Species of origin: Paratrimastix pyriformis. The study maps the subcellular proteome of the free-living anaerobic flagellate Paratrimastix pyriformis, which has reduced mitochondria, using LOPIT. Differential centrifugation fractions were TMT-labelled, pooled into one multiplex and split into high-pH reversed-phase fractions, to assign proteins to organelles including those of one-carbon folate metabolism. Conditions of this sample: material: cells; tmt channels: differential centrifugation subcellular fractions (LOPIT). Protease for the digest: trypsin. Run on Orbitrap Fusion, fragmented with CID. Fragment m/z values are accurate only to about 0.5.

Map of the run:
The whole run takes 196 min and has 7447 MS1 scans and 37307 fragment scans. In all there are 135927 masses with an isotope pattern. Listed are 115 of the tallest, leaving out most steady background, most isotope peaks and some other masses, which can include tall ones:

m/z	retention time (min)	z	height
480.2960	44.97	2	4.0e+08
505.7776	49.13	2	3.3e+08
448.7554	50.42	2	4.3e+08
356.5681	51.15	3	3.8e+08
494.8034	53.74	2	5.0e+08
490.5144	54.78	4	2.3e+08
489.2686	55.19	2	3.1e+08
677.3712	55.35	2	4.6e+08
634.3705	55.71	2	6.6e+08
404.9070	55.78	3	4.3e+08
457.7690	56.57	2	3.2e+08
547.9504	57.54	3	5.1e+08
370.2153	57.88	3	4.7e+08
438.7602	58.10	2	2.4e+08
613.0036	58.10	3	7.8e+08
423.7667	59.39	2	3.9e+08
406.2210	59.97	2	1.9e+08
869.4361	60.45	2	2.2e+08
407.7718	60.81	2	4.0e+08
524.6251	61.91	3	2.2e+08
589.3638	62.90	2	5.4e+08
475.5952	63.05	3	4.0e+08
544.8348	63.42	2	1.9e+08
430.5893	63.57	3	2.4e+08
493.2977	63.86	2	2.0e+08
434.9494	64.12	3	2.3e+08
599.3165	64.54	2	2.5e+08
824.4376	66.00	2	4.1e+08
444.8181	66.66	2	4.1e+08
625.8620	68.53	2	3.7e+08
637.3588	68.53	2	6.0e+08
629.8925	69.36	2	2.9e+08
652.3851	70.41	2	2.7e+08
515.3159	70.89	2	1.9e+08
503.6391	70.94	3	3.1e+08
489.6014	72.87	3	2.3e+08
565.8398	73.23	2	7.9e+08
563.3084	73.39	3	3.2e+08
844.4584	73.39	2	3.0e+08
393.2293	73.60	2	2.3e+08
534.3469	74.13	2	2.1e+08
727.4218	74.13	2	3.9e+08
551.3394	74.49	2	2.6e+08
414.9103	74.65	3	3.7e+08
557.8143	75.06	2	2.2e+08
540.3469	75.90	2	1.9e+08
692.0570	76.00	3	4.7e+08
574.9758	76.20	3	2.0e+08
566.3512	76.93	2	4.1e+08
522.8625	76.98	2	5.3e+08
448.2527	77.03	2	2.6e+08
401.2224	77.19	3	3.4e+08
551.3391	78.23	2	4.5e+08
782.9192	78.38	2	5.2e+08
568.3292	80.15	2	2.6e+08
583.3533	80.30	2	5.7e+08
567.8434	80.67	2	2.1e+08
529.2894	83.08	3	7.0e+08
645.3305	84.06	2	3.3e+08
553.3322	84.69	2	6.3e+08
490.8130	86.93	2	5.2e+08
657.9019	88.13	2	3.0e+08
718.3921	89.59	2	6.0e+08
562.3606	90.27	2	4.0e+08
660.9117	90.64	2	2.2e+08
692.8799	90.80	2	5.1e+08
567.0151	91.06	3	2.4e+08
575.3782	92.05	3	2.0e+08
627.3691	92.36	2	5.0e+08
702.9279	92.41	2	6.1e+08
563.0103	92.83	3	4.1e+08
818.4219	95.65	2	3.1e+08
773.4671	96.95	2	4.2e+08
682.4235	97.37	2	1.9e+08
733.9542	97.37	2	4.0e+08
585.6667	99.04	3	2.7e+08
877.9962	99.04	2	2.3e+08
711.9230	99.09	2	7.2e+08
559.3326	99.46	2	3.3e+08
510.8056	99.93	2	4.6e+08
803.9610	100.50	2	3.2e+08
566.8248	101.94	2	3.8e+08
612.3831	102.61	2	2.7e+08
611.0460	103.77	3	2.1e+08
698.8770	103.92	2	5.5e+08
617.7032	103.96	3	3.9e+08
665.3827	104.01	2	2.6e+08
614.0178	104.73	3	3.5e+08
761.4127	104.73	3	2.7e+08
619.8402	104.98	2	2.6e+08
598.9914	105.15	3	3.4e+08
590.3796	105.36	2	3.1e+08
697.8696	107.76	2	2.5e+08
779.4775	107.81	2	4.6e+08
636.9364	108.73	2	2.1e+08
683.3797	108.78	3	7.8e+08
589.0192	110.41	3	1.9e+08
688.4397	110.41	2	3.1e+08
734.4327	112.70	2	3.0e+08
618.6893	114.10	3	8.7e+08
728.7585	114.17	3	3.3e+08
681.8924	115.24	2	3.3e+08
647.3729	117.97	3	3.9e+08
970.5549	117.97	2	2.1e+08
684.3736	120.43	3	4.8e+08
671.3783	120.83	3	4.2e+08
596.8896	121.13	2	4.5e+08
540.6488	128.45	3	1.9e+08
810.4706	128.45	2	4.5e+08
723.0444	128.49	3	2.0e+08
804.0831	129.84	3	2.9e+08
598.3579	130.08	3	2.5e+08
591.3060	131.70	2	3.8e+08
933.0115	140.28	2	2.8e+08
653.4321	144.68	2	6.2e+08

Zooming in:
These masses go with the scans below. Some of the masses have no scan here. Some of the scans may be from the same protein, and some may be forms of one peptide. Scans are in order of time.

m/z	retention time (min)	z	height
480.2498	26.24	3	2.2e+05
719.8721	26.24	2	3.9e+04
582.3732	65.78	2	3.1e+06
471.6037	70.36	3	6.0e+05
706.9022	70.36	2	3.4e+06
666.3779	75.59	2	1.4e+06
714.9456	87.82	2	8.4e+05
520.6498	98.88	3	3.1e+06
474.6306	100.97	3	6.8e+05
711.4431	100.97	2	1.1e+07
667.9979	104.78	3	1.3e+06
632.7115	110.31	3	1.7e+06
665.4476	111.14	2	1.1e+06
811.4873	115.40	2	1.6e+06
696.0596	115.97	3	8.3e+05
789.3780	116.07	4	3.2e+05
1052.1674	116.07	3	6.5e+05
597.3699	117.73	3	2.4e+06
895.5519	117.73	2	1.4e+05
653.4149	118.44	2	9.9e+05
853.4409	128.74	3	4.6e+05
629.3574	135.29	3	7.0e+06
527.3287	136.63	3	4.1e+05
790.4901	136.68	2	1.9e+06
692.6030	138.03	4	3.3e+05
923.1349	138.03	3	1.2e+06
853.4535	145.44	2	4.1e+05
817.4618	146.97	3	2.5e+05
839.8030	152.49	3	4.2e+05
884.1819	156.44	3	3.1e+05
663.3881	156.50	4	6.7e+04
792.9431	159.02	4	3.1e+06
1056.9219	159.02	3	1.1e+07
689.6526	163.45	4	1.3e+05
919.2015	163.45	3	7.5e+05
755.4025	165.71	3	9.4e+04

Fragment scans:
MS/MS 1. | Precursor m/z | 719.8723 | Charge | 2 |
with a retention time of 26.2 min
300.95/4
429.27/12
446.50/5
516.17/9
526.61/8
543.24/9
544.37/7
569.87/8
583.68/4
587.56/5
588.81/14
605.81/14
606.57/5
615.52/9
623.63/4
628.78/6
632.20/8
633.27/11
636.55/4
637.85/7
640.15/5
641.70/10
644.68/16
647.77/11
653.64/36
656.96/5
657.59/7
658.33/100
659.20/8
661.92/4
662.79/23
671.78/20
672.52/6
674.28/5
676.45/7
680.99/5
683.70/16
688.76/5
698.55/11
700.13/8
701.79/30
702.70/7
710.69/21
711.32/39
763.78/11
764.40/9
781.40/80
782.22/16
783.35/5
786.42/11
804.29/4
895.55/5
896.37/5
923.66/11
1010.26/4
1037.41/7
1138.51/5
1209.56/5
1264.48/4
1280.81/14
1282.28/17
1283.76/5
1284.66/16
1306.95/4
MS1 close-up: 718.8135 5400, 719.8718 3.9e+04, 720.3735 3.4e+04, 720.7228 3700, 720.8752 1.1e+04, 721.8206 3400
Candidate sequences:
1. [+229.1629]-AQNDQHGGLNR: high
Annotated peaks: y5 (516.17), y7 (781.40), y8 (896.37), y10 (1138.51), y10^2 (569.87), b2 (429.27), b3 (543.24), b4 (658.33), b5 (786.42), b8 (1037.41), y7-NH3 (764.40), a6 (895.55), precursor-H2O^2 (711.32), b4 isotope (659.20), y7 isotope (782.22)

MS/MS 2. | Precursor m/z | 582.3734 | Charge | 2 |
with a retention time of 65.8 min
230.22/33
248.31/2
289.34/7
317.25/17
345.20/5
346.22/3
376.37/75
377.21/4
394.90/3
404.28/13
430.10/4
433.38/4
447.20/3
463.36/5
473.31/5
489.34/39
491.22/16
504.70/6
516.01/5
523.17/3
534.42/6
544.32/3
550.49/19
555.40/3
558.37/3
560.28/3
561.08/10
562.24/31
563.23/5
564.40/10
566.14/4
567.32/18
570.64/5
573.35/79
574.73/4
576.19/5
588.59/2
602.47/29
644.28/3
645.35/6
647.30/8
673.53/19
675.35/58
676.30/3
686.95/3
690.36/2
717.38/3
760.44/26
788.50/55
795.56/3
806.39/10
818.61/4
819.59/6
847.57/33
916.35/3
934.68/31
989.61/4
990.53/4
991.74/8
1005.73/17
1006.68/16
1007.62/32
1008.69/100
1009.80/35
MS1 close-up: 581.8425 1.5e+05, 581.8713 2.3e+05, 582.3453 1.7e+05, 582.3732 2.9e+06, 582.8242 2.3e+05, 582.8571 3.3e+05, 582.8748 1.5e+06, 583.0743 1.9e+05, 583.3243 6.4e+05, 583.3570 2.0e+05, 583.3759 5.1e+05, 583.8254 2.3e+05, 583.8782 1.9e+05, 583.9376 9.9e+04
Candidate sequences:
1. [+229.1629]-SSSALIK[+229.1629]: high
Annotated peaks: y1 (376.37), y2 (489.34), y3 (602.47), y4 (673.53), y5 (760.44), y6 (847.57), b1 (317.25), b2 (404.28), b3 (491.22), b4 (562.24), b5 (675.35), b6 (788.50), b3-H2O (473.31), b4-H2O (544.32), a1 (289.34), a3 (463.36), precursor-H2O^2 (573.35), y1 isotope (377.21), b4 isotope (563.23), b5 isotope (676.30)

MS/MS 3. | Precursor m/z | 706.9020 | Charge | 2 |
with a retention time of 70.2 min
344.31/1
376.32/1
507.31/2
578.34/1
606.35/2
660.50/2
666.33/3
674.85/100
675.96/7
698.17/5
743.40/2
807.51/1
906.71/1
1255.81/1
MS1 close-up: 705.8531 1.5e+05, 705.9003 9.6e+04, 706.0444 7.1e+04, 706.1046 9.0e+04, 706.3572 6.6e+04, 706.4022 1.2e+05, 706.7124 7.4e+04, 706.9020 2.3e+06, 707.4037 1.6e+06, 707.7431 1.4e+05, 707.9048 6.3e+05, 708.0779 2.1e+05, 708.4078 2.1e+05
Candidate sequences:
1. [+229.1629]-NYVM[+15.9949]GNLK[+229.1629]: fairly high
Annotated peaks: y1 (376.32), y4 (660.50), y5 (807.51), b1 (344.31), b2 (507.31), b3 (606.35), precursor-H2O^2 (698.17)

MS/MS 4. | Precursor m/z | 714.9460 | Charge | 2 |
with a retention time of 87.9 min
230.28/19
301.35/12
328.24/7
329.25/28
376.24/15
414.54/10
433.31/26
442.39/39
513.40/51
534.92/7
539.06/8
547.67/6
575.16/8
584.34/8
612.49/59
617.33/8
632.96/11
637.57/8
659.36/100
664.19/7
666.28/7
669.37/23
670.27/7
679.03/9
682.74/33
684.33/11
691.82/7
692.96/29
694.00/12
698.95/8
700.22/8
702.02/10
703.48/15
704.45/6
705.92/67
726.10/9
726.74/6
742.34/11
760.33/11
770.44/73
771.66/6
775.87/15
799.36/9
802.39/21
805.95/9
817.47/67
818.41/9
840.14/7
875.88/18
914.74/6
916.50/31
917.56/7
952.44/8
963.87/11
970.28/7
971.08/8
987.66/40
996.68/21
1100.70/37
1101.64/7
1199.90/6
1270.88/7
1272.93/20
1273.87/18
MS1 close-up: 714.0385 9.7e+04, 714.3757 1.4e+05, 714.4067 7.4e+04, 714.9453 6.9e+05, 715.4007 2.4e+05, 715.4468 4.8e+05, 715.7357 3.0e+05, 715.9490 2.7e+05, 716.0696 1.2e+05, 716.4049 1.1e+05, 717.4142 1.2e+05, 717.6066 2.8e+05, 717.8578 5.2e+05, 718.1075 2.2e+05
Candidate sequences:
1. [+229.1629]-VLAVGTPEGK[+229.1629]: high
Annotated peaks: y1 (376.24), y2 (433.31), y4 (659.36), y5 (760.33), y6 (817.47), y7 (916.50), y8 (987.66), y9 (1100.70), b1 (329.25), b2 (442.39), b3 (513.40), b4 (612.49), b5 (669.37), b6 (770.44), b8 (996.68), a1 (301.35), precursor-H2O^2 (705.92), b5 isotope (670.27), y6 isotope (818.41), y7 isotope (917.56), y9 isotope (1101.64)

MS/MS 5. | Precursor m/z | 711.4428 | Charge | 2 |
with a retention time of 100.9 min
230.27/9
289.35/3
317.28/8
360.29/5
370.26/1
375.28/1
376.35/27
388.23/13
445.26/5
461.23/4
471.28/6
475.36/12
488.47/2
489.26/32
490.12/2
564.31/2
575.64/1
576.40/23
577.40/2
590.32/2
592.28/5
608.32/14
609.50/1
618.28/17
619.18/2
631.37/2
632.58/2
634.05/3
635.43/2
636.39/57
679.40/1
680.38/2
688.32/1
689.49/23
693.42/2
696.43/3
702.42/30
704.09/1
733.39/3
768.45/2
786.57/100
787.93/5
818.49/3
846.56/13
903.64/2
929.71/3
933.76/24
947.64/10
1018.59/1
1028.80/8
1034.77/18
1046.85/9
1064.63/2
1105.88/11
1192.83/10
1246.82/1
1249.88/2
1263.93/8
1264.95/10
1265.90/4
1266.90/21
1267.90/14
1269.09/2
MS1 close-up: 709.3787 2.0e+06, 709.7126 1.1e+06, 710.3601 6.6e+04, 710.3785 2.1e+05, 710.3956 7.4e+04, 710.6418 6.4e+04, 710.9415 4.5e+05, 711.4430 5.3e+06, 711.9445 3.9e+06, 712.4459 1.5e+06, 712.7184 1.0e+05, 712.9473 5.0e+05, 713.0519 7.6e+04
Candidate sequences:
1. [+229.1629]-SATFPITVK[+229.1629]: high
Annotated peaks: y1 (376.35), y2 (475.36), y3 (576.40), y4 (689.49), y5 (786.57), y6 (933.76), y7 (1034.77), y8 (1105.88), b1 (317.28), b2 (388.23), b3 (489.26), b4 (636.39), b5 (733.39), b6 (846.56), b7 (947.64), b8 (1046.85), b3-H2O (471.28), b4-H2O (618.28), b7-H2O (929.71), b8-H2O (1028.80), a1 (289.35), a2 (360.29), a3 (461.23), a6 (818.49), precursor-H2O^2 (702.42), b3 isotope (490.12), y3 isotope (577.40), b4-H2O isotope (619.18)

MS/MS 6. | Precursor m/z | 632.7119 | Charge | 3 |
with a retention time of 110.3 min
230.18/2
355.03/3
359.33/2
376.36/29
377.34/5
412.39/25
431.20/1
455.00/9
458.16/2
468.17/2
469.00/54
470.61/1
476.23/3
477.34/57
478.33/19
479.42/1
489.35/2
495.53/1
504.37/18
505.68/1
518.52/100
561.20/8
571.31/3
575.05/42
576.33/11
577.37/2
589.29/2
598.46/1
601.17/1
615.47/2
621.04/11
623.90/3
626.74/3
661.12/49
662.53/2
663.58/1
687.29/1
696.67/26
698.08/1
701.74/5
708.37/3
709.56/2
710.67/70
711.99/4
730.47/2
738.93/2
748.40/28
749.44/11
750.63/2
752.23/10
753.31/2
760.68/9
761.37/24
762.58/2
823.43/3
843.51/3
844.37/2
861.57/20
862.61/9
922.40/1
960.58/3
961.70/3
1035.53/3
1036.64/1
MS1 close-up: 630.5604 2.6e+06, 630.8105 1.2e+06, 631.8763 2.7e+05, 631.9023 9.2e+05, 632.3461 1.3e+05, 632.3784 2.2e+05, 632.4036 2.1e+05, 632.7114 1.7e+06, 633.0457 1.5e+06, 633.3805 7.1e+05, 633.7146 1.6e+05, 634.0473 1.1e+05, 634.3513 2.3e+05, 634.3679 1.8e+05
Candidate sequences:
1. [+229.1629]-EVLHDLVIDGVTK[+229.1629]: high
Annotated peaks: y1 (376.36), y2 (477.34), y3 (576.33), y5 (748.40), y6 (861.57), y7 (960.58), b3 (571.31), b4 (708.37), b5 (823.43), b5^2 (412.39), b6^2 (469.00), b7 (1035.53), b7^2 (518.52), b8^2 (575.05), b10^2 (661.12), b11^2 (710.67), b12^2 (761.37), y4-H2O (615.47), y5-H2O (730.47), y6-H2O (843.51), b12-H2O^2 (752.23), precursor-H2O^3 (626.74), y1 isotope (377.34), y2 isotope (478.33), y3 isotope (577.37), y5 isotope (749.44), y6-H2O isotope (844.37), y6 isotope (862.61), b7 isotope (1036.64)

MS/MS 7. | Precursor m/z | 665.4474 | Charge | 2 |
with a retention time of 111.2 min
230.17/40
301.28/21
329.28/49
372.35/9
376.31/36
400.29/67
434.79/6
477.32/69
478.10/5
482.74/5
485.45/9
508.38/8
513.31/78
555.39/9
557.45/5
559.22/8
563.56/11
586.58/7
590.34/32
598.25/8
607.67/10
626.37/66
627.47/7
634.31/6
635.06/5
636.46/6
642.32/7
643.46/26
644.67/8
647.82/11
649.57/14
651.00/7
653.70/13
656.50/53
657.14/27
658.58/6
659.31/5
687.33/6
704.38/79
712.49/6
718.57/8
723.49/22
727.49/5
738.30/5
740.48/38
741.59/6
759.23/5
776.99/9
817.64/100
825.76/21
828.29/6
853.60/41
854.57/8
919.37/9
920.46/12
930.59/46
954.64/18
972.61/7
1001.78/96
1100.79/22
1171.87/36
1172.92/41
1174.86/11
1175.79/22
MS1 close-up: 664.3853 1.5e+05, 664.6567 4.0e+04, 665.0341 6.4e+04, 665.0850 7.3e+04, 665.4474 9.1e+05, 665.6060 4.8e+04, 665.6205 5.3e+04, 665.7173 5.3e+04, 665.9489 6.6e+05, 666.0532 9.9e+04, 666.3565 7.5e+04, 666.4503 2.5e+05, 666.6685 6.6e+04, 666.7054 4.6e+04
Candidate sequences:
1. [+229.1629]-VAILNITK[+229.1629]: high
Annotated peaks: y1 (376.31), y2 (477.32), y3 (590.34), y4 (704.38), y5 (817.64), y6 (930.59), y7 (1001.78), b1 (329.28), b2 (400.29), b3 (513.31), b4 (626.37), b5 (740.48), b6 (853.60), b7 (954.64), y4-NH3 (687.33), b5-NH3 (723.49), a1 (301.28), a2 (372.35), a3 (485.45), a5 (712.49), precursor-H2O^2 (656.50), b4 isotope (627.47), b5 isotope (741.59), b6 isotope (854.57)

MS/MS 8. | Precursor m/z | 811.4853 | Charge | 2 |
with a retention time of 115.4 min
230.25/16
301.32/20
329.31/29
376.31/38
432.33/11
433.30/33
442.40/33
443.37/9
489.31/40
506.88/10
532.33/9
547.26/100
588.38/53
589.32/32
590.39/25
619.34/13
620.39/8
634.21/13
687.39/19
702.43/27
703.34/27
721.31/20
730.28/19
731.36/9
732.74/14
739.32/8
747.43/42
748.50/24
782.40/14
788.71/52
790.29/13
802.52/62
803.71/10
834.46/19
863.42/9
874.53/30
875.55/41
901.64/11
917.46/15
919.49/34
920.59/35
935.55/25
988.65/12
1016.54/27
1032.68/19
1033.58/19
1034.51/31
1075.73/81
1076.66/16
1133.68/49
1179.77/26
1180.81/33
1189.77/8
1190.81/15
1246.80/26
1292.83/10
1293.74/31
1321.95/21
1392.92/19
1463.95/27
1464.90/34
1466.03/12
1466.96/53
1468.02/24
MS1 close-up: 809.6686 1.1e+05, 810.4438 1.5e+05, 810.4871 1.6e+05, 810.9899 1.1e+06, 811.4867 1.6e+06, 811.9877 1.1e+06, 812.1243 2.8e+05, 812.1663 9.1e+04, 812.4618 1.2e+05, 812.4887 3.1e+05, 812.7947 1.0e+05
Candidate sequences:
1. [+229.1629]-AMDSSLTVVLK[+229.1629]: high
Annotated peaks: y1 (376.31), y2 (489.31), y3 (588.38), y4 (687.39), y5 (788.71), y6 (901.64), y7 (988.65), y8 (1075.73), y9 (1190.81), b1 (301.32), b2 (432.33), b3 (547.26), b4 (634.21), b5 (721.31), b6 (834.46), b7 (935.55), b8 (1034.51), b9 (1133.68), b10 (1246.80), b5-H2O (703.34), b7-H2O (917.46), b8-H2O (1016.54), precursor-H2O^2 (802.52), y8 isotope (1076.66)

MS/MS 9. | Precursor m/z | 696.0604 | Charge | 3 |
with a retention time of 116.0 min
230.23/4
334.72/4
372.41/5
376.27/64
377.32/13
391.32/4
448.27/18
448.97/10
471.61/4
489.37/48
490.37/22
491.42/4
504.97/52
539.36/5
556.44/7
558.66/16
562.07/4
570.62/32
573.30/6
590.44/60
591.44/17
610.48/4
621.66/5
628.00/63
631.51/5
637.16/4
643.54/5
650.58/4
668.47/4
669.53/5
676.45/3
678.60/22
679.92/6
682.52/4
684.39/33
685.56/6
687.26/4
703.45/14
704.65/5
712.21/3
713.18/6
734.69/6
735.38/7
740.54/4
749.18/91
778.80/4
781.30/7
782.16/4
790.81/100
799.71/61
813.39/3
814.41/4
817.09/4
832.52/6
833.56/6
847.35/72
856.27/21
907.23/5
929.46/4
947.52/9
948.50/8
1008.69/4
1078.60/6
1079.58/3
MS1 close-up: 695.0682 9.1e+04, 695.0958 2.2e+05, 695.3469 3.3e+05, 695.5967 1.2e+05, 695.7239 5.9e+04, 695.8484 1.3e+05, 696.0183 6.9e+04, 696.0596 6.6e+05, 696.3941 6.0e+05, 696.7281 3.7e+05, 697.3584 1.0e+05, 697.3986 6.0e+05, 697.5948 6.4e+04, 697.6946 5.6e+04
Candidate sequences:
1. [+229.1629]-TAHEINLMDELTLK[+229.1629]: high
Annotated peaks: y1 (376.27), y2 (489.37), y3 (590.44), y4 (703.45), y5 (832.52), y6 (947.52), y7 (1078.60), b3 (539.36), b4 (668.47), b4^2 (334.72), b6^2 (448.27), b7 (1008.69), b7^2 (504.97), b8^2 (570.62), b9^2 (628.00), b11^2 (749.18), b12^2 (799.71), b13^2 (856.27), y1 isotope (377.32), y3 isotope (591.44), y4 isotope (704.65), y7 isotope (1079.58)

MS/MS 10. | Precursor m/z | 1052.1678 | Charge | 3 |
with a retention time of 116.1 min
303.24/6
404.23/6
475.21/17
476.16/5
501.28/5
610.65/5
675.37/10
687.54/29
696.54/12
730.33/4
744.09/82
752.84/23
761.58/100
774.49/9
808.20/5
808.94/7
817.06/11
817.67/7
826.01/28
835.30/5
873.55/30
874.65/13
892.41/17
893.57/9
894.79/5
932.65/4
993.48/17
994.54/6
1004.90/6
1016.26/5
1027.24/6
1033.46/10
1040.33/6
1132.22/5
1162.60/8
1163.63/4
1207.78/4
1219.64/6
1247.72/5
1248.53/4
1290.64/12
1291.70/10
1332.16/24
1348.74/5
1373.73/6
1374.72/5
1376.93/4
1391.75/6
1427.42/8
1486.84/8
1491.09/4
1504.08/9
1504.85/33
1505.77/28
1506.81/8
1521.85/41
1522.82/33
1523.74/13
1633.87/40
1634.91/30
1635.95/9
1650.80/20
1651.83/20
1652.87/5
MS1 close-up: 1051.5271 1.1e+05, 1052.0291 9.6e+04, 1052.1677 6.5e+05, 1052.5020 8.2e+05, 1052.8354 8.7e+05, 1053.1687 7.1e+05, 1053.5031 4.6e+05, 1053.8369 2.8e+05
Candidate sequences:
1. [+229.1629]-IDGC[+57.0215]VVC[+57.0215]EGATIEPGC[+57.0215]TLTGC[+57.0215]TVATGAR: high
Annotated peaks: y3 (303.24), y4 (404.23), y5 (475.21), y8 (835.30), y9 (892.41), y10 (993.48), y12 (1207.78), y15 (1521.85), y15^2 (761.58), y16 (1650.80), y16^2 (826.01), b5 (774.49), b6 (873.55), b7 (1033.46), b8 (1162.60), b9 (1219.64), b10 (1290.64), b11 (1391.75), b11^2 (696.54), b12 (1504.85), b13 (1633.87), b19^2 (1132.22), y16-H2O^2 (817.06), b11-H2O (1373.73), b12-H2O (1486.84), y7 or b4 (675.37), y5 isotope (476.16), b6 isotope (874.65), y9 isotope (893.57), y10 isotope (994.54), b8 isotope (1163.63), b10 isotope (1291.70), b11-H2O isotope (1374.72), b12 isotope (1505.77), y15 isotope (1522.82), b13 isotope (1634.91), y16 isotope (1651.83)

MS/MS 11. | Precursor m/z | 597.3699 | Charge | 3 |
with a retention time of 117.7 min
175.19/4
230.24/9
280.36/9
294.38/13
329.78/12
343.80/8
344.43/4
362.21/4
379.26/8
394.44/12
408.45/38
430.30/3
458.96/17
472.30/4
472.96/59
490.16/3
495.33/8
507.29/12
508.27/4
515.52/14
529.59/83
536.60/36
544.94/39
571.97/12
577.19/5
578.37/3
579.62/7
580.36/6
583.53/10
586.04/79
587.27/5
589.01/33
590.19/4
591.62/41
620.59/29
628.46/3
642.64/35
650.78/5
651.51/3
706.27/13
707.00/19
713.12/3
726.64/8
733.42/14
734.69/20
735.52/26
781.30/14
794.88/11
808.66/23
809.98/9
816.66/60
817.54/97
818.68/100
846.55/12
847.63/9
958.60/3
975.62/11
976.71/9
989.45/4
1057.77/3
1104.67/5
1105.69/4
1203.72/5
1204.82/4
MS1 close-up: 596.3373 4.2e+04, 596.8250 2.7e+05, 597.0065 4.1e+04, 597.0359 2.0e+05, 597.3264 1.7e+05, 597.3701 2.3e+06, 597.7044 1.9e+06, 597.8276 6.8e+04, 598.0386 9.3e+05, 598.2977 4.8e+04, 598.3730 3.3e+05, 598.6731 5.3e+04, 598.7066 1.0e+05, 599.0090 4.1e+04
Candidate sequences:
1. [+229.1629]-K[+229.1629]VEELILQGFR: high
Annotated peaks: y1 (175.19), y3 (379.26), y4 (507.29), y5 (620.59), y6 (733.42), y7 (846.55), y8 (975.62), y9 (1104.67), y10 (1203.72), b1^2 (294.38), b2^2 (343.80), b3^2 (408.45), b4^2 (472.96), b5 (1057.77), b5^2 (529.59), b6^2 (586.04), b7^2 (642.64), b10^2 (808.66), y3-NH3 (362.21), y4-NH3 (490.16), y8-NH3 (958.60), precursor-H2O^3 (591.62), y4 isotope (508.27), y10 isotope (1204.82)

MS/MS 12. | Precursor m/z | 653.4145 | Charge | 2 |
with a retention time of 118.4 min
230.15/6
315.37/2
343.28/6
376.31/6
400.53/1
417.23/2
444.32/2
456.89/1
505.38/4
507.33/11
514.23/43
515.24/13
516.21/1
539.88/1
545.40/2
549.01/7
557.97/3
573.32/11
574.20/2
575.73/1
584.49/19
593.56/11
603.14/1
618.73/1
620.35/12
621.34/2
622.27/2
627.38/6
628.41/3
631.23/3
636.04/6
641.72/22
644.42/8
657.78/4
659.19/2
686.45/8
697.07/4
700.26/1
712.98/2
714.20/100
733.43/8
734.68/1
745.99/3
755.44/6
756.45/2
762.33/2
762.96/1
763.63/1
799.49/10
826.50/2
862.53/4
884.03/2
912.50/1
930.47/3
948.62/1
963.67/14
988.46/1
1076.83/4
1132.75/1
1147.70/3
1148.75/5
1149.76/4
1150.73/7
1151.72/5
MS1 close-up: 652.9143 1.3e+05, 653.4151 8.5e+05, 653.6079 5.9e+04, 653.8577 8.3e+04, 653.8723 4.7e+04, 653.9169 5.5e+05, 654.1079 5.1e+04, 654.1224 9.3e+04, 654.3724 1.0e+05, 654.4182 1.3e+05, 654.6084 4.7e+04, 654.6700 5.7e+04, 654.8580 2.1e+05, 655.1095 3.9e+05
Candidate sequences:
1. [+229.1629]-LTEILMK[+229.1629]: high
Annotated peaks: y1 (376.31), y2 (507.33), y3 (620.35), y4 (733.43), y5 (862.53), y6 (963.67), b1 (343.28), b2 (444.32), b3 (573.32), b4 (686.45), b5 (799.49), b6 (930.47), a1 (315.37), precursor-H2O^2 (644.42), b3 isotope (574.20), y3 isotope (621.34)

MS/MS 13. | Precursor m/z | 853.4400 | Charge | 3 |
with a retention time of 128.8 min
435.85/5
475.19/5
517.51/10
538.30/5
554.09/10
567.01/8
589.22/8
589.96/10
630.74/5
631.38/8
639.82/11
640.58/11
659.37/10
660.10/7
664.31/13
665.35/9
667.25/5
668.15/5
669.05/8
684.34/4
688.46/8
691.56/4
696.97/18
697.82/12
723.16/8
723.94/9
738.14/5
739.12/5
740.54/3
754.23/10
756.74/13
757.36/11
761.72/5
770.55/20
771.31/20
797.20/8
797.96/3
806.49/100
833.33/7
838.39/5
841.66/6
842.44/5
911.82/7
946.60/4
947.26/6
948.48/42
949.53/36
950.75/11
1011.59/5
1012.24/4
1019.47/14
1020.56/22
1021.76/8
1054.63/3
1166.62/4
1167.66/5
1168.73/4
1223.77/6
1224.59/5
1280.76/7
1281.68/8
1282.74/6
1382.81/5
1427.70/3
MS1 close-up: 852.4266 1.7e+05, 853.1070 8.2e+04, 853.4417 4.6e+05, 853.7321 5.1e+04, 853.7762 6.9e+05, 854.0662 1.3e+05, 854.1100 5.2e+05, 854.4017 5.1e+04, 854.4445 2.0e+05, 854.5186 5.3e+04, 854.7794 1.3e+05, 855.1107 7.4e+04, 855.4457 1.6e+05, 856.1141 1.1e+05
Candidate sequences:
1. [+229.1629]-LHALPTEDATGGFAPLAEFTDR: high
Annotated peaks: y4 (538.30), y5 (667.25), y8 (948.48), y9 (1019.47), y10 (1166.62), y12 (1280.76), y13^2 (691.56), b4 (664.31), b8^2 (554.09), b9^2 (589.22), b10^2 (639.82), b12^2 (696.97), b13^2 (770.55), b17^2 (946.60), y7-H2O (833.33), b11-H2O^2 (659.37), b14-H2O^2 (797.20)

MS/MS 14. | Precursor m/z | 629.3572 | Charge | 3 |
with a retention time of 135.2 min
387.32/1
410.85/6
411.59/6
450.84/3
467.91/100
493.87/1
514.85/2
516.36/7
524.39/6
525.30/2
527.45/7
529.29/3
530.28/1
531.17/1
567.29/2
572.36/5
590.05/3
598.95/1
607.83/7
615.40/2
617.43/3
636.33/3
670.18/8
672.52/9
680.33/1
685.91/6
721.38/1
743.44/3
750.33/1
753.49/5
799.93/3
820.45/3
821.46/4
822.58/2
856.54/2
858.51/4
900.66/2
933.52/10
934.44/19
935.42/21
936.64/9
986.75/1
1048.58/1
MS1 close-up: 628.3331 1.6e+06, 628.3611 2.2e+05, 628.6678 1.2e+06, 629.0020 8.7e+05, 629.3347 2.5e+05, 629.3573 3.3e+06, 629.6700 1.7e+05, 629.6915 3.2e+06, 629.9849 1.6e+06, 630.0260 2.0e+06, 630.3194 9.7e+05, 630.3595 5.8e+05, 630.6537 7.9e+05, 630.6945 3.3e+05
Candidate sequences:
1. [+229.1629]-LLAPEFQDAGVEVLR: fairly high
Annotated peaks: y4 (516.36), y6 (672.52), y7 (743.44), y8 (858.51), b3 (527.45), b5 (753.49), b6 (900.66), b8^2 (572.36), b9^2 (607.83), b10^2 (636.33), b11^2 (685.91), b13^2 (799.93), b14^2 (856.54)

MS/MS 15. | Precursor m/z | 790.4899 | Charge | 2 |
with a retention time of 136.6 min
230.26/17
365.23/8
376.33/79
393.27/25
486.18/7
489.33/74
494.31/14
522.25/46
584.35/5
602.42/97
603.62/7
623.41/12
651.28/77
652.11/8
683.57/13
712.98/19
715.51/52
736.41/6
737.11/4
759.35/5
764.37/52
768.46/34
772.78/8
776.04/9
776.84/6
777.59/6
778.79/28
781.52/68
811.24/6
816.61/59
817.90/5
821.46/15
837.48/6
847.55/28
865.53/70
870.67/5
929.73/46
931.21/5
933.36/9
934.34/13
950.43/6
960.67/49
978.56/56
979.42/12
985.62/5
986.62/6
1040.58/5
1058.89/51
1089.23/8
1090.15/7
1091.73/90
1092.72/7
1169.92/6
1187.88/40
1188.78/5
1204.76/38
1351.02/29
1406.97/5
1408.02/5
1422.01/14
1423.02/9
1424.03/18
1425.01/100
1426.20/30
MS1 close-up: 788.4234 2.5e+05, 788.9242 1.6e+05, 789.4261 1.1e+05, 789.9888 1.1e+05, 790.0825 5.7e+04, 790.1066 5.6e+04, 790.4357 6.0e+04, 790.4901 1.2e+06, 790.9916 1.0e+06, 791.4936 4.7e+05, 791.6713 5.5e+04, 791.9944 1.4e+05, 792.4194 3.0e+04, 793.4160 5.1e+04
Candidate sequences:
1. [+229.1629]-YEELTILLK[+229.1629]: high
Annotated peaks: y1 (376.33), y2 (489.33), y3 (602.42), y4 (715.51), y5 (816.61), y6 (929.73), y7 (1058.89), y8 (1187.88), b1 (393.27), b2 (522.25), b3 (651.28), b4 (764.37), b5 (865.53), b6 (978.56), b7 (1091.73), b8 (1204.76), y3-H2O (584.35), y7-H2O (1040.58), y8-H2O (1169.92), b5-H2O (847.55), a1 (365.23), a2 (494.31), a3 (623.41), a4 (736.41), a5 (837.48), precursor-H2O^2 (781.52), b3 isotope (652.11), b6 isotope (979.42), b7 isotope (1092.72), y8 isotope (1188.78)

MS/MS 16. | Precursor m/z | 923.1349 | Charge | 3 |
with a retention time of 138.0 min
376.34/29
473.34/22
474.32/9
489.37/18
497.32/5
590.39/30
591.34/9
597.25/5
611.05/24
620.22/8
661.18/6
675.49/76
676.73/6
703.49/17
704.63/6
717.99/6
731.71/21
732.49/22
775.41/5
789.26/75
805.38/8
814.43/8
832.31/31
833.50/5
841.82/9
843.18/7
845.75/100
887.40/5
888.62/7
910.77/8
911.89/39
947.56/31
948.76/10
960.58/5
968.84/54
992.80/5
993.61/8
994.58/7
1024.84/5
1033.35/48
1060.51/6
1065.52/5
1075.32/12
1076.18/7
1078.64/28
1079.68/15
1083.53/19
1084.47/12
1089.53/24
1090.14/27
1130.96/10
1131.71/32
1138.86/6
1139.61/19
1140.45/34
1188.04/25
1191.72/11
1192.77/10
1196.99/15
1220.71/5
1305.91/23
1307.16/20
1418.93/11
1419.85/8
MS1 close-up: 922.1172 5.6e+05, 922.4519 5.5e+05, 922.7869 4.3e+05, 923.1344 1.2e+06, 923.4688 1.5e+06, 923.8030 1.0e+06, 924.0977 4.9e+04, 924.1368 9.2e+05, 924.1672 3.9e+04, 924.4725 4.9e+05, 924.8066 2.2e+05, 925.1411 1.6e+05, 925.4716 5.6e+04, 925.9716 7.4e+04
Compared with scan 9, the neutral mass is about 681.22 Da heavier. Recurring here: scan 9's y1, y2, y3, y4, y6 and y7. Moved by the same mass, divided by the ion's charge: scan 9's b3 to 1220.71 (b8 here), b4^2 to 675.49 (b9^2 here), b6^2 to 789.26 (b11^2 here), b7^2 to 845.75 (b12^2 here), b8^2 to 910.77 (b13^2 here).
Candidate sequences:
1. [+229.1629]-DQFMC[+57.0215]TAHEINLMDELTLK[+229.1629]: high
Annotated peaks: y1 (376.34), y2 (489.37), y3 (590.39), y4 (703.49), y6 (947.56), y7 (1078.64), y8 (1191.72), y9 (1305.91), y10 (1418.93), y12^2 (843.18), b2 (473.34), b3 (620.22), b7 (1083.53), b8 (1220.71), b8^2 (611.05), b9^2 (675.49), b10^2 (731.71), b11^2 (789.26), b12^2 (845.75), b13^2 (910.77), b14^2 (968.84), b15^2 (1033.35), b16^2 (1089.53), b17^2 (1140.45), b18^2 (1196.99), b17-H2O^2 (1130.96), b18-NH3^2 or b18-H2O^2 (1188.04), b2 isotope (474.32), y3 isotope (591.34), y4 isotope (704.63), y6 isotope (948.76), y7 isotope (1079.68), b7 isotope (1084.47), y8 isotope (1192.77), y10 isotope (1419.85)

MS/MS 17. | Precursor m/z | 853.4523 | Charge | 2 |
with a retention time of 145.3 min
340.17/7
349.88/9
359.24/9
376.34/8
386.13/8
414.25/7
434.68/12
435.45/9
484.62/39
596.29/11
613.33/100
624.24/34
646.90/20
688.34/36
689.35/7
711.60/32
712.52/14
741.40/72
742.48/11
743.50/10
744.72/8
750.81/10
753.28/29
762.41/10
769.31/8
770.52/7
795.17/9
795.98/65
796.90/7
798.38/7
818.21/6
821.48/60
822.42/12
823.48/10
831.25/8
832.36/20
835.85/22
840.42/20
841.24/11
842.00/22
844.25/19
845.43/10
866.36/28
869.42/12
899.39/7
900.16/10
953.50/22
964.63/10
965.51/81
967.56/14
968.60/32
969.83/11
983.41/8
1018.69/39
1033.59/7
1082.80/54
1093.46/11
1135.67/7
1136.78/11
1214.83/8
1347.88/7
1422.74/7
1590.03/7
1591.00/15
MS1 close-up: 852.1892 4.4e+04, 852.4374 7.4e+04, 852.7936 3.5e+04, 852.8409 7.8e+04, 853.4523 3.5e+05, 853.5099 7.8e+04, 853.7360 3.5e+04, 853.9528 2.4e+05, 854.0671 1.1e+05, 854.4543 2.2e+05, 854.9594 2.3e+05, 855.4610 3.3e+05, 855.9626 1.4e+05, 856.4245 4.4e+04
Candidate sequences: none found

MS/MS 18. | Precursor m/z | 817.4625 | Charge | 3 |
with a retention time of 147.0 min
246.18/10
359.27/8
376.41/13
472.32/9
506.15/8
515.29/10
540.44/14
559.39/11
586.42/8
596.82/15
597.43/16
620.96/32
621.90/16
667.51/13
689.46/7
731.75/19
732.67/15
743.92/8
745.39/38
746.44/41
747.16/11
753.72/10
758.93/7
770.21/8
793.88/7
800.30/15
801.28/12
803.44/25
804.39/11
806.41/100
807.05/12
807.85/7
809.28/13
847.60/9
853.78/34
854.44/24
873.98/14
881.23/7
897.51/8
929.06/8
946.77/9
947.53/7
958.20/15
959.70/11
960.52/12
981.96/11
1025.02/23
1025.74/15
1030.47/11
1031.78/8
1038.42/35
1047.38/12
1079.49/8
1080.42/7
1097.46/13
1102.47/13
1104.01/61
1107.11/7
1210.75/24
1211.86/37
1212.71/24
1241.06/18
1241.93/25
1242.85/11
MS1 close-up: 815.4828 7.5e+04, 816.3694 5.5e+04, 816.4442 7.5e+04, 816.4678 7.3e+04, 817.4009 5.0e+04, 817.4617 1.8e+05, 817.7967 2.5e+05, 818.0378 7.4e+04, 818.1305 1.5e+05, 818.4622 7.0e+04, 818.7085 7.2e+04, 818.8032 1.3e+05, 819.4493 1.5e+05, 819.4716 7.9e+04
Candidate sequences:
1. [+229.1629]-PSPIQEESIPLALTGESILAR: fairly high
Annotated peaks: y2 (246.18), y3 (359.27), y4 (472.32), y5 (559.39), y7 (745.39), y9 (959.70), y10 (1030.47), y12^2 (620.96), b8 (1097.46), b9 (1210.75), b12^2 (746.44), b13^2 (803.44), b14^2 (853.78), b16^2 (946.77), b8-H2O (1079.49), b13-H2O^2 (793.88)

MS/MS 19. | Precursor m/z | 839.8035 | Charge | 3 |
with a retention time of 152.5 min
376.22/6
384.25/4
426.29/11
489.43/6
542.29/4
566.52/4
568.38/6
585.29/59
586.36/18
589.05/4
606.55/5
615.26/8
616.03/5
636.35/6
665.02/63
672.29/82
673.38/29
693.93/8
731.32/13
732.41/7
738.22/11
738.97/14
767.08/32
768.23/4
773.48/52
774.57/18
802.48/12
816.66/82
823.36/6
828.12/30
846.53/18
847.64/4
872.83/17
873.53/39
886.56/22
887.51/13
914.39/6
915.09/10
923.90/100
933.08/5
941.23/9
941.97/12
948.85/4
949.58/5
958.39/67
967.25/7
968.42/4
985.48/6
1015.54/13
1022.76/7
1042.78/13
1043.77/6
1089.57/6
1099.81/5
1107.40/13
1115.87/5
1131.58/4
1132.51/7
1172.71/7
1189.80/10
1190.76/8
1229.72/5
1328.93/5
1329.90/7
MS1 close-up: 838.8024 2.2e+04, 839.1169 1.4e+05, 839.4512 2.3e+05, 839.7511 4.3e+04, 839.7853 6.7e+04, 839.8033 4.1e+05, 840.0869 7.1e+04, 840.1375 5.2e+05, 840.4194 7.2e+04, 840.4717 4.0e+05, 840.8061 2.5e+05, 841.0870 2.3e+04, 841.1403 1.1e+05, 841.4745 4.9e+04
Candidate sequences:
1. [+229.1629]-PVAAYDPTGQVFGVLTSPTVLR: high
Annotated peaks: y5 (585.29), y6 (672.29), y7 (773.48), y8 (886.56), y9 (985.48), y10 (1042.78), y11 (1189.80), b2 (426.29), b5 (731.32), b6 (846.53), b10 (1229.72), b11^2 (665.02), b13^2 (767.08), b14^2 (816.66), b15^2 (872.83), b16^2 (923.90), b18^2 (1015.54), b20^2 (1115.87), b17-H2O^2 (958.39), y5 isotope (586.36), y6 isotope (673.38), b5 isotope (732.41), y7 isotope (774.57), b6 isotope (847.64), y8 isotope (887.51), y10 isotope (1043.77), y11 isotope (1190.76)

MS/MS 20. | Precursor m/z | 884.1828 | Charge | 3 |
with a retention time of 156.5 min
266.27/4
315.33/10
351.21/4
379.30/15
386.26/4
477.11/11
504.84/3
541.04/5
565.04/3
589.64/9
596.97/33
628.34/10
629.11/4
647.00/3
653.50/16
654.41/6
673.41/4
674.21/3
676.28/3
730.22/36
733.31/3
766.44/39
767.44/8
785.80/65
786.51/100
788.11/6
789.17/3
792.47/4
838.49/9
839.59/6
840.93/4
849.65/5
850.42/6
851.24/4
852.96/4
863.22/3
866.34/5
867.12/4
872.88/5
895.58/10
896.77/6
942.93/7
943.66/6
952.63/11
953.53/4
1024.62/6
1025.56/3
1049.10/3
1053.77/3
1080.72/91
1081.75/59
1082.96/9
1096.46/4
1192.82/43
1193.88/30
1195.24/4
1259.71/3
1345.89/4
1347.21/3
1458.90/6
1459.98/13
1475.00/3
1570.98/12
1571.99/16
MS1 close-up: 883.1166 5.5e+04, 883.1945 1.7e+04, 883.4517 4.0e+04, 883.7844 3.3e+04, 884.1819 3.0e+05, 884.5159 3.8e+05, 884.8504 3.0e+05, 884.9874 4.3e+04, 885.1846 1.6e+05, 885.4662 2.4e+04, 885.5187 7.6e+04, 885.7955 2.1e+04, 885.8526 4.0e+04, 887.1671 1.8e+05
Candidate sequences:
1. [+229.1629]-GVPVAIWQPPALPAEGPLPATALR: high
Annotated peaks: y5^2 (266.27), y6 (628.34), y8 (838.49), y9 (895.58), y10 (1024.62), y12 (1192.82), y12^2 (596.97), y16 (1570.98), y16^2 (785.80), b2 (386.26), b5 (653.50), b6 (766.44), b7 (952.63), b7^2 (477.11), b8 (1080.72), b9^2 (589.64), b11 (1345.89), b12 (1458.90), b12^2 (730.22), b5 isotope (654.41), b6 isotope (767.44), y9 isotope (896.77), b7 isotope (953.53), y10 isotope (1025.56), b8 isotope (1081.75), y12 isotope (1193.88)

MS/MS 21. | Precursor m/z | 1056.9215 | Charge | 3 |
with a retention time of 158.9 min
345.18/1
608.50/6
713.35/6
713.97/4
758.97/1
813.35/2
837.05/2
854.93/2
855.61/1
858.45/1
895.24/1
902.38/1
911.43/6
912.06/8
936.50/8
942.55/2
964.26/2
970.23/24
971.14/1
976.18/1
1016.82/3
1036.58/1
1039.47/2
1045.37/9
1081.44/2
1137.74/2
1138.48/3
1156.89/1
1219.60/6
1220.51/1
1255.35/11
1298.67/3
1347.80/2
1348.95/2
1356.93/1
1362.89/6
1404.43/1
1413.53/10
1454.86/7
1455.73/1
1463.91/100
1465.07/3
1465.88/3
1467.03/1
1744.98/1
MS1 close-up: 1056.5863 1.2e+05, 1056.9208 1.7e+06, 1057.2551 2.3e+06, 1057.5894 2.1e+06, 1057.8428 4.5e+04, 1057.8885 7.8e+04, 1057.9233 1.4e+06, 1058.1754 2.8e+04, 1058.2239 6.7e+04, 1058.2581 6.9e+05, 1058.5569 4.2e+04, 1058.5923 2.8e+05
Candidate sequences:
1. [+229.1629]-DLGTEIK[+229.1629]PIPADIPLELYASQTTPQ: fairly high
Annotated peaks: b7^2 (608.50), b9^2 (713.35), b13^2 (911.43), b15^2 (1016.82), b18^2 (1219.60), b20^2 (1298.67)

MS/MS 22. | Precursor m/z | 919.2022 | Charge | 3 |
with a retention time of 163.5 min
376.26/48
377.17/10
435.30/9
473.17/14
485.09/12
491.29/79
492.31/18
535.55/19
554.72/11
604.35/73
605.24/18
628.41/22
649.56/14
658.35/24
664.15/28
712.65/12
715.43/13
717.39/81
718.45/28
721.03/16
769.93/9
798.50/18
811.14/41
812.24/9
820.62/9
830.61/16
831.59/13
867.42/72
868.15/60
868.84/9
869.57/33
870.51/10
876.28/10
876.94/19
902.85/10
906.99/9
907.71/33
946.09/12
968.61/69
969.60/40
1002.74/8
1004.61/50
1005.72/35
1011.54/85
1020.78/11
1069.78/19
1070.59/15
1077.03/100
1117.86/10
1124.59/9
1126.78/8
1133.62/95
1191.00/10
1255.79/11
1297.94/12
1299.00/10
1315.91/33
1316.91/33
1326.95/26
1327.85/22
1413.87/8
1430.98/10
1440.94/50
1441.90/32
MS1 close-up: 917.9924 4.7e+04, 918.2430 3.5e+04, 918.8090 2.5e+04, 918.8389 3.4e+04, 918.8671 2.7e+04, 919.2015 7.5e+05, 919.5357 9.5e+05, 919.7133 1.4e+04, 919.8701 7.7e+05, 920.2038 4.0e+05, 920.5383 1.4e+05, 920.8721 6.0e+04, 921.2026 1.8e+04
Candidate sequences:
1. [+229.1629]-VLDQLAVTGEANPTLSSLLLDK[+229.1629]: high
Annotated peaks: y1 (376.26), y2 (491.29), y3 (604.35), y4 (717.39), y5 (830.61), y7 (1004.61), y10 (1315.91), y11^2 (715.43), b5 (798.50), b6 (869.57), b7 (968.61), b8 (1069.78), b9 (1126.78), b10 (1255.79), b11^2 (664.15), b12^2 (721.03), b19^2 (1077.03), b20^2 (1133.62), b21^2 (1191.00), b14-H2O^2 (811.14), b15-H2O^2 (867.42), y1 isotope (377.17), y2 isotope (492.31), y3 isotope (605.24), y4 isotope (718.45), b6 isotope (870.51), b7 isotope (969.60), y7 isotope (1005.72), b8 isotope (1070.59), y10 isotope (1316.91)

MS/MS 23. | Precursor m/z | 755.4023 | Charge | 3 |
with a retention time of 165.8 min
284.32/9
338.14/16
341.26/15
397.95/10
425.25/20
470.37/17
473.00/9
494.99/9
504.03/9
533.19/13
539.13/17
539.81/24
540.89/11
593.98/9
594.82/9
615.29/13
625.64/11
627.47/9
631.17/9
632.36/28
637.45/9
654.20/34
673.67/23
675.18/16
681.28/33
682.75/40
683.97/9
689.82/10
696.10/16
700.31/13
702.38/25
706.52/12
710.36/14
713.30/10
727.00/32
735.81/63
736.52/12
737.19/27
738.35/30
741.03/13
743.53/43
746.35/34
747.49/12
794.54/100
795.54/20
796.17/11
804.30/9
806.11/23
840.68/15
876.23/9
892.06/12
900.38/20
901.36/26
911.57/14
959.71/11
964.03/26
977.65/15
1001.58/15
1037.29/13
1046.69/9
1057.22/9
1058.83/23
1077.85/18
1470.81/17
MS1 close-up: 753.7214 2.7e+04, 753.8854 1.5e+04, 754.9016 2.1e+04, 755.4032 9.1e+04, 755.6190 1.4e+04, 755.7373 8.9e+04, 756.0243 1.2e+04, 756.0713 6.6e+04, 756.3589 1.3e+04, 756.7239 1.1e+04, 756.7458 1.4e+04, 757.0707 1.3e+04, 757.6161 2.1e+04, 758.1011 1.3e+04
Candidate sequences:
1. [+229.1629]-IPQLLPDAWTFVNDSYR: high
Annotated peaks: y2 (338.14), y3 (425.25), y5 (654.20), y7 (900.38), y8 (1001.58), y12 (1470.81), y12^2 (735.81), b4 (681.28), b5 (794.54), b9^2 (632.36), b10^2 (682.75), b12^2 (806.11), b15^2 (964.03), y12-H2O^2 (727.00), b14-H2O^2 (911.57), b5 isotope (795.54)

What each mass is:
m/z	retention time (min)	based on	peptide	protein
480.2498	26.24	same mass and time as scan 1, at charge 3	[+229.1629]-AQNDQHGGLNR	Transmembrane amino acid transporter (A0ABQ8UQY4)
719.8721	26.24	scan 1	[+229.1629]-AQNDQHGGLNR	Transmembrane amino acid transporter (A0ABQ8UQY4)
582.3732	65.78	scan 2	[+229.1629]-SSSALIK[+229.1629]	Translation initiation factor eIF2B subunit gamma (A0ABQ8ULD3)
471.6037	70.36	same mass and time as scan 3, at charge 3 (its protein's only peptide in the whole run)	[+229.1629]-NYVM[+15.9949]GNLK[+229.1629]	Uncharacterized protein (A0ABQ8U513) (rests on one peptide)
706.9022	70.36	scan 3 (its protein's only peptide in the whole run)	[+229.1629]-NYVM[+15.9949]GNLK[+229.1629]	Uncharacterized protein (A0ABQ8U513) (rests on one peptide)
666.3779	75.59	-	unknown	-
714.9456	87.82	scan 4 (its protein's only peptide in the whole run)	[+229.1629]-VLAVGTPEGK[+229.1629]	Uncharacterized protein (A0ABQ8URN7) (rests on one peptide)
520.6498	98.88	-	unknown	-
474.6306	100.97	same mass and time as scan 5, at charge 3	[+229.1629]-SATFPITVK[+229.1629]	DEAD-box ATP-dependent RNA helicase 6 (A0ABQ8UKN7)
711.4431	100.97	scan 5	[+229.1629]-SATFPITVK[+229.1629]	DEAD-box ATP-dependent RNA helicase 6 (A0ABQ8UKN7)
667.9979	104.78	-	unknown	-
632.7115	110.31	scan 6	[+229.1629]-EVLHDLVIDGVTK[+229.1629]	Ankyrin (A0ABQ8UEU3)
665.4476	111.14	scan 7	[+229.1629]-VAILNITK[+229.1629]	Transmembrane amino acid transporter (A0ABQ8UQY4)
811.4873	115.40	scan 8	[+229.1629]-AMDSSLTVVLK[+229.1629]	Translation initiation factor eIF2B subunit gamma (A0ABQ8ULD3)
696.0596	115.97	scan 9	[+229.1629]-TAHEINLMDELTLK[+229.1629]	DEAD-box ATP-dependent RNA helicase 6 (A0ABQ8UKN7)
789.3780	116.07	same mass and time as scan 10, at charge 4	[+229.1629]-IDGC[+57.0215]VVC[+57.0215]EGATIEPGC[+57.0215]TLTGC[+57.0215]TVATGAR	Translation initiation factor eIF2B subunit gamma (A0ABQ8ULD3)
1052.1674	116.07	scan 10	[+229.1629]-IDGC[+57.0215]VVC[+57.0215]EGATIEPGC[+57.0215]TLTGC[+57.0215]TVATGAR	Translation initiation factor eIF2B subunit gamma (A0ABQ8ULD3)
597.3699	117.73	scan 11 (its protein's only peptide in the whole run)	[+229.1629]-K[+229.1629]VEELILQGFR	Synaptobrevin YKT6 (A0ABQ8UPQ5) (rests on one peptide)
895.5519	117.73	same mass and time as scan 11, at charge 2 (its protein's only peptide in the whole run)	[+229.1629]-K[+229.1629]VEELILQGFR	Synaptobrevin YKT6 (A0ABQ8UPQ5) (rests on one peptide)
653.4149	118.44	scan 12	[+229.1629]-LTEILMK[+229.1629]	Histone H3 methyltransferase complex and RNA cleavage factor II complex (A0ABQ8UNM3)
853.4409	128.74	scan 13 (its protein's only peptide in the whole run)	[+229.1629]-LHALPTEDATGGFAPLAEFTDR	Uncharacterized protein (A0ABQ8UGU5) (rests on one peptide)
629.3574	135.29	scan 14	[+229.1629]-LLAPEFQDAGVEVLR	DEAD-box ATP-dependent RNA helicase 6 (A0ABQ8UKN7)
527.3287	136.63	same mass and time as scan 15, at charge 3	[+229.1629]-YEELTILLK[+229.1629]	26S proteasome regulatory subunit 8 (A0ABQ8UED2)
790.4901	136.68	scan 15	[+229.1629]-YEELTILLK[+229.1629]	26S proteasome regulatory subunit 8 (A0ABQ8UED2)
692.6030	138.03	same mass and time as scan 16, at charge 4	[+229.1629]-DQFMC[+57.0215]TAHEINLMDELTLK[+229.1629]	DEAD-box ATP-dependent RNA helicase 6 (A0ABQ8UKN7)
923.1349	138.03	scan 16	[+229.1629]-DQFMC[+57.0215]TAHEINLMDELTLK[+229.1629]	DEAD-box ATP-dependent RNA helicase 6 (A0ABQ8UKN7)
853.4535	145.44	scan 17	unknown	-
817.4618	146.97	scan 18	[+229.1629]-PSPIQEESIPLALTGESILAR	DEAD-box ATP-dependent RNA helicase 6 (A0ABQ8UKN7)
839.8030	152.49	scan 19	[+229.1629]-PVAAYDPTGQVFGVLTSPTVLR	Histone H3 methyltransferase complex and RNA cleavage factor II complex (A0ABQ8UNM3)
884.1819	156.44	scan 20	[+229.1629]-GVPVAIWQPPALPAEGPLPATALR	Histone H3 methyltransferase complex and RNA cleavage factor II complex (A0ABQ8UNM3)
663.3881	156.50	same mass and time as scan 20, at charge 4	[+229.1629]-GVPVAIWQPPALPAEGPLPATALR	Histone H3 methyltransferase complex and RNA cleavage factor II complex (A0ABQ8UNM3)
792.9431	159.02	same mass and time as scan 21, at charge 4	[+229.1629]-DLGTEIK[+229.1629]PIPADIPLELYASQTTPQ	DEAD-box ATP-dependent RNA helicase 6 (A0ABQ8UKN7)
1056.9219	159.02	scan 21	[+229.1629]-DLGTEIK[+229.1629]PIPADIPLELYASQTTPQ	DEAD-box ATP-dependent RNA helicase 6 (A0ABQ8UKN7)
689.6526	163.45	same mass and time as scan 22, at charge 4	[+229.1629]-VLDQLAVTGEANPTLSSLLLDK[+229.1629]	Uncharacterized protein (A0ABQ8UI81)
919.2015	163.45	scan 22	[+229.1629]-VLDQLAVTGEANPTLSSLLLDK[+229.1629]	Uncharacterized protein (A0ABQ8UI81)
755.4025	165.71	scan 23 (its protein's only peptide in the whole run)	[+229.1629]-IPQLLPDAWTFVNDSYR	G1/s-specific cyclin c (A0ABQ8UJJ7) (rests on one peptide)

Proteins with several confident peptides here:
- Scans 1 and 7: 2 peptides of Transmembrane amino acid transporter (PAPYR_2274, A0ABQ8UQY4). These scans cover residues 399-406 and 669-679 of its 718 residues.
- Scans 2, 8 and 10: 3 peptides of Translation initiation factor eIF2B subunit gamma (PAPYR_3727, A0ABQ8ULD3). These scans cover residues 73-79, 140-150 and 611-638 of its 669 residues.
- Scans 5, 9, 14, 16, 18 and 21: 6 peptides of DEAD-box ATP-dependent RNA helicase 6 (PAPYR_4172, A0ABQ8UKN7). These scans cover residues 118-138, 249-263, 275-283, 287-305 and 450-474 of its 474 residues.
- Scans 12, 19 and 20: 3 peptides of Histone H3 methyltransferase complex and RNA cleavage factor II complex (PAPYR_3031, A0ABQ8UNM3). These scans cover residues 5-11, 158-179 and 292-315 of its 396 residues.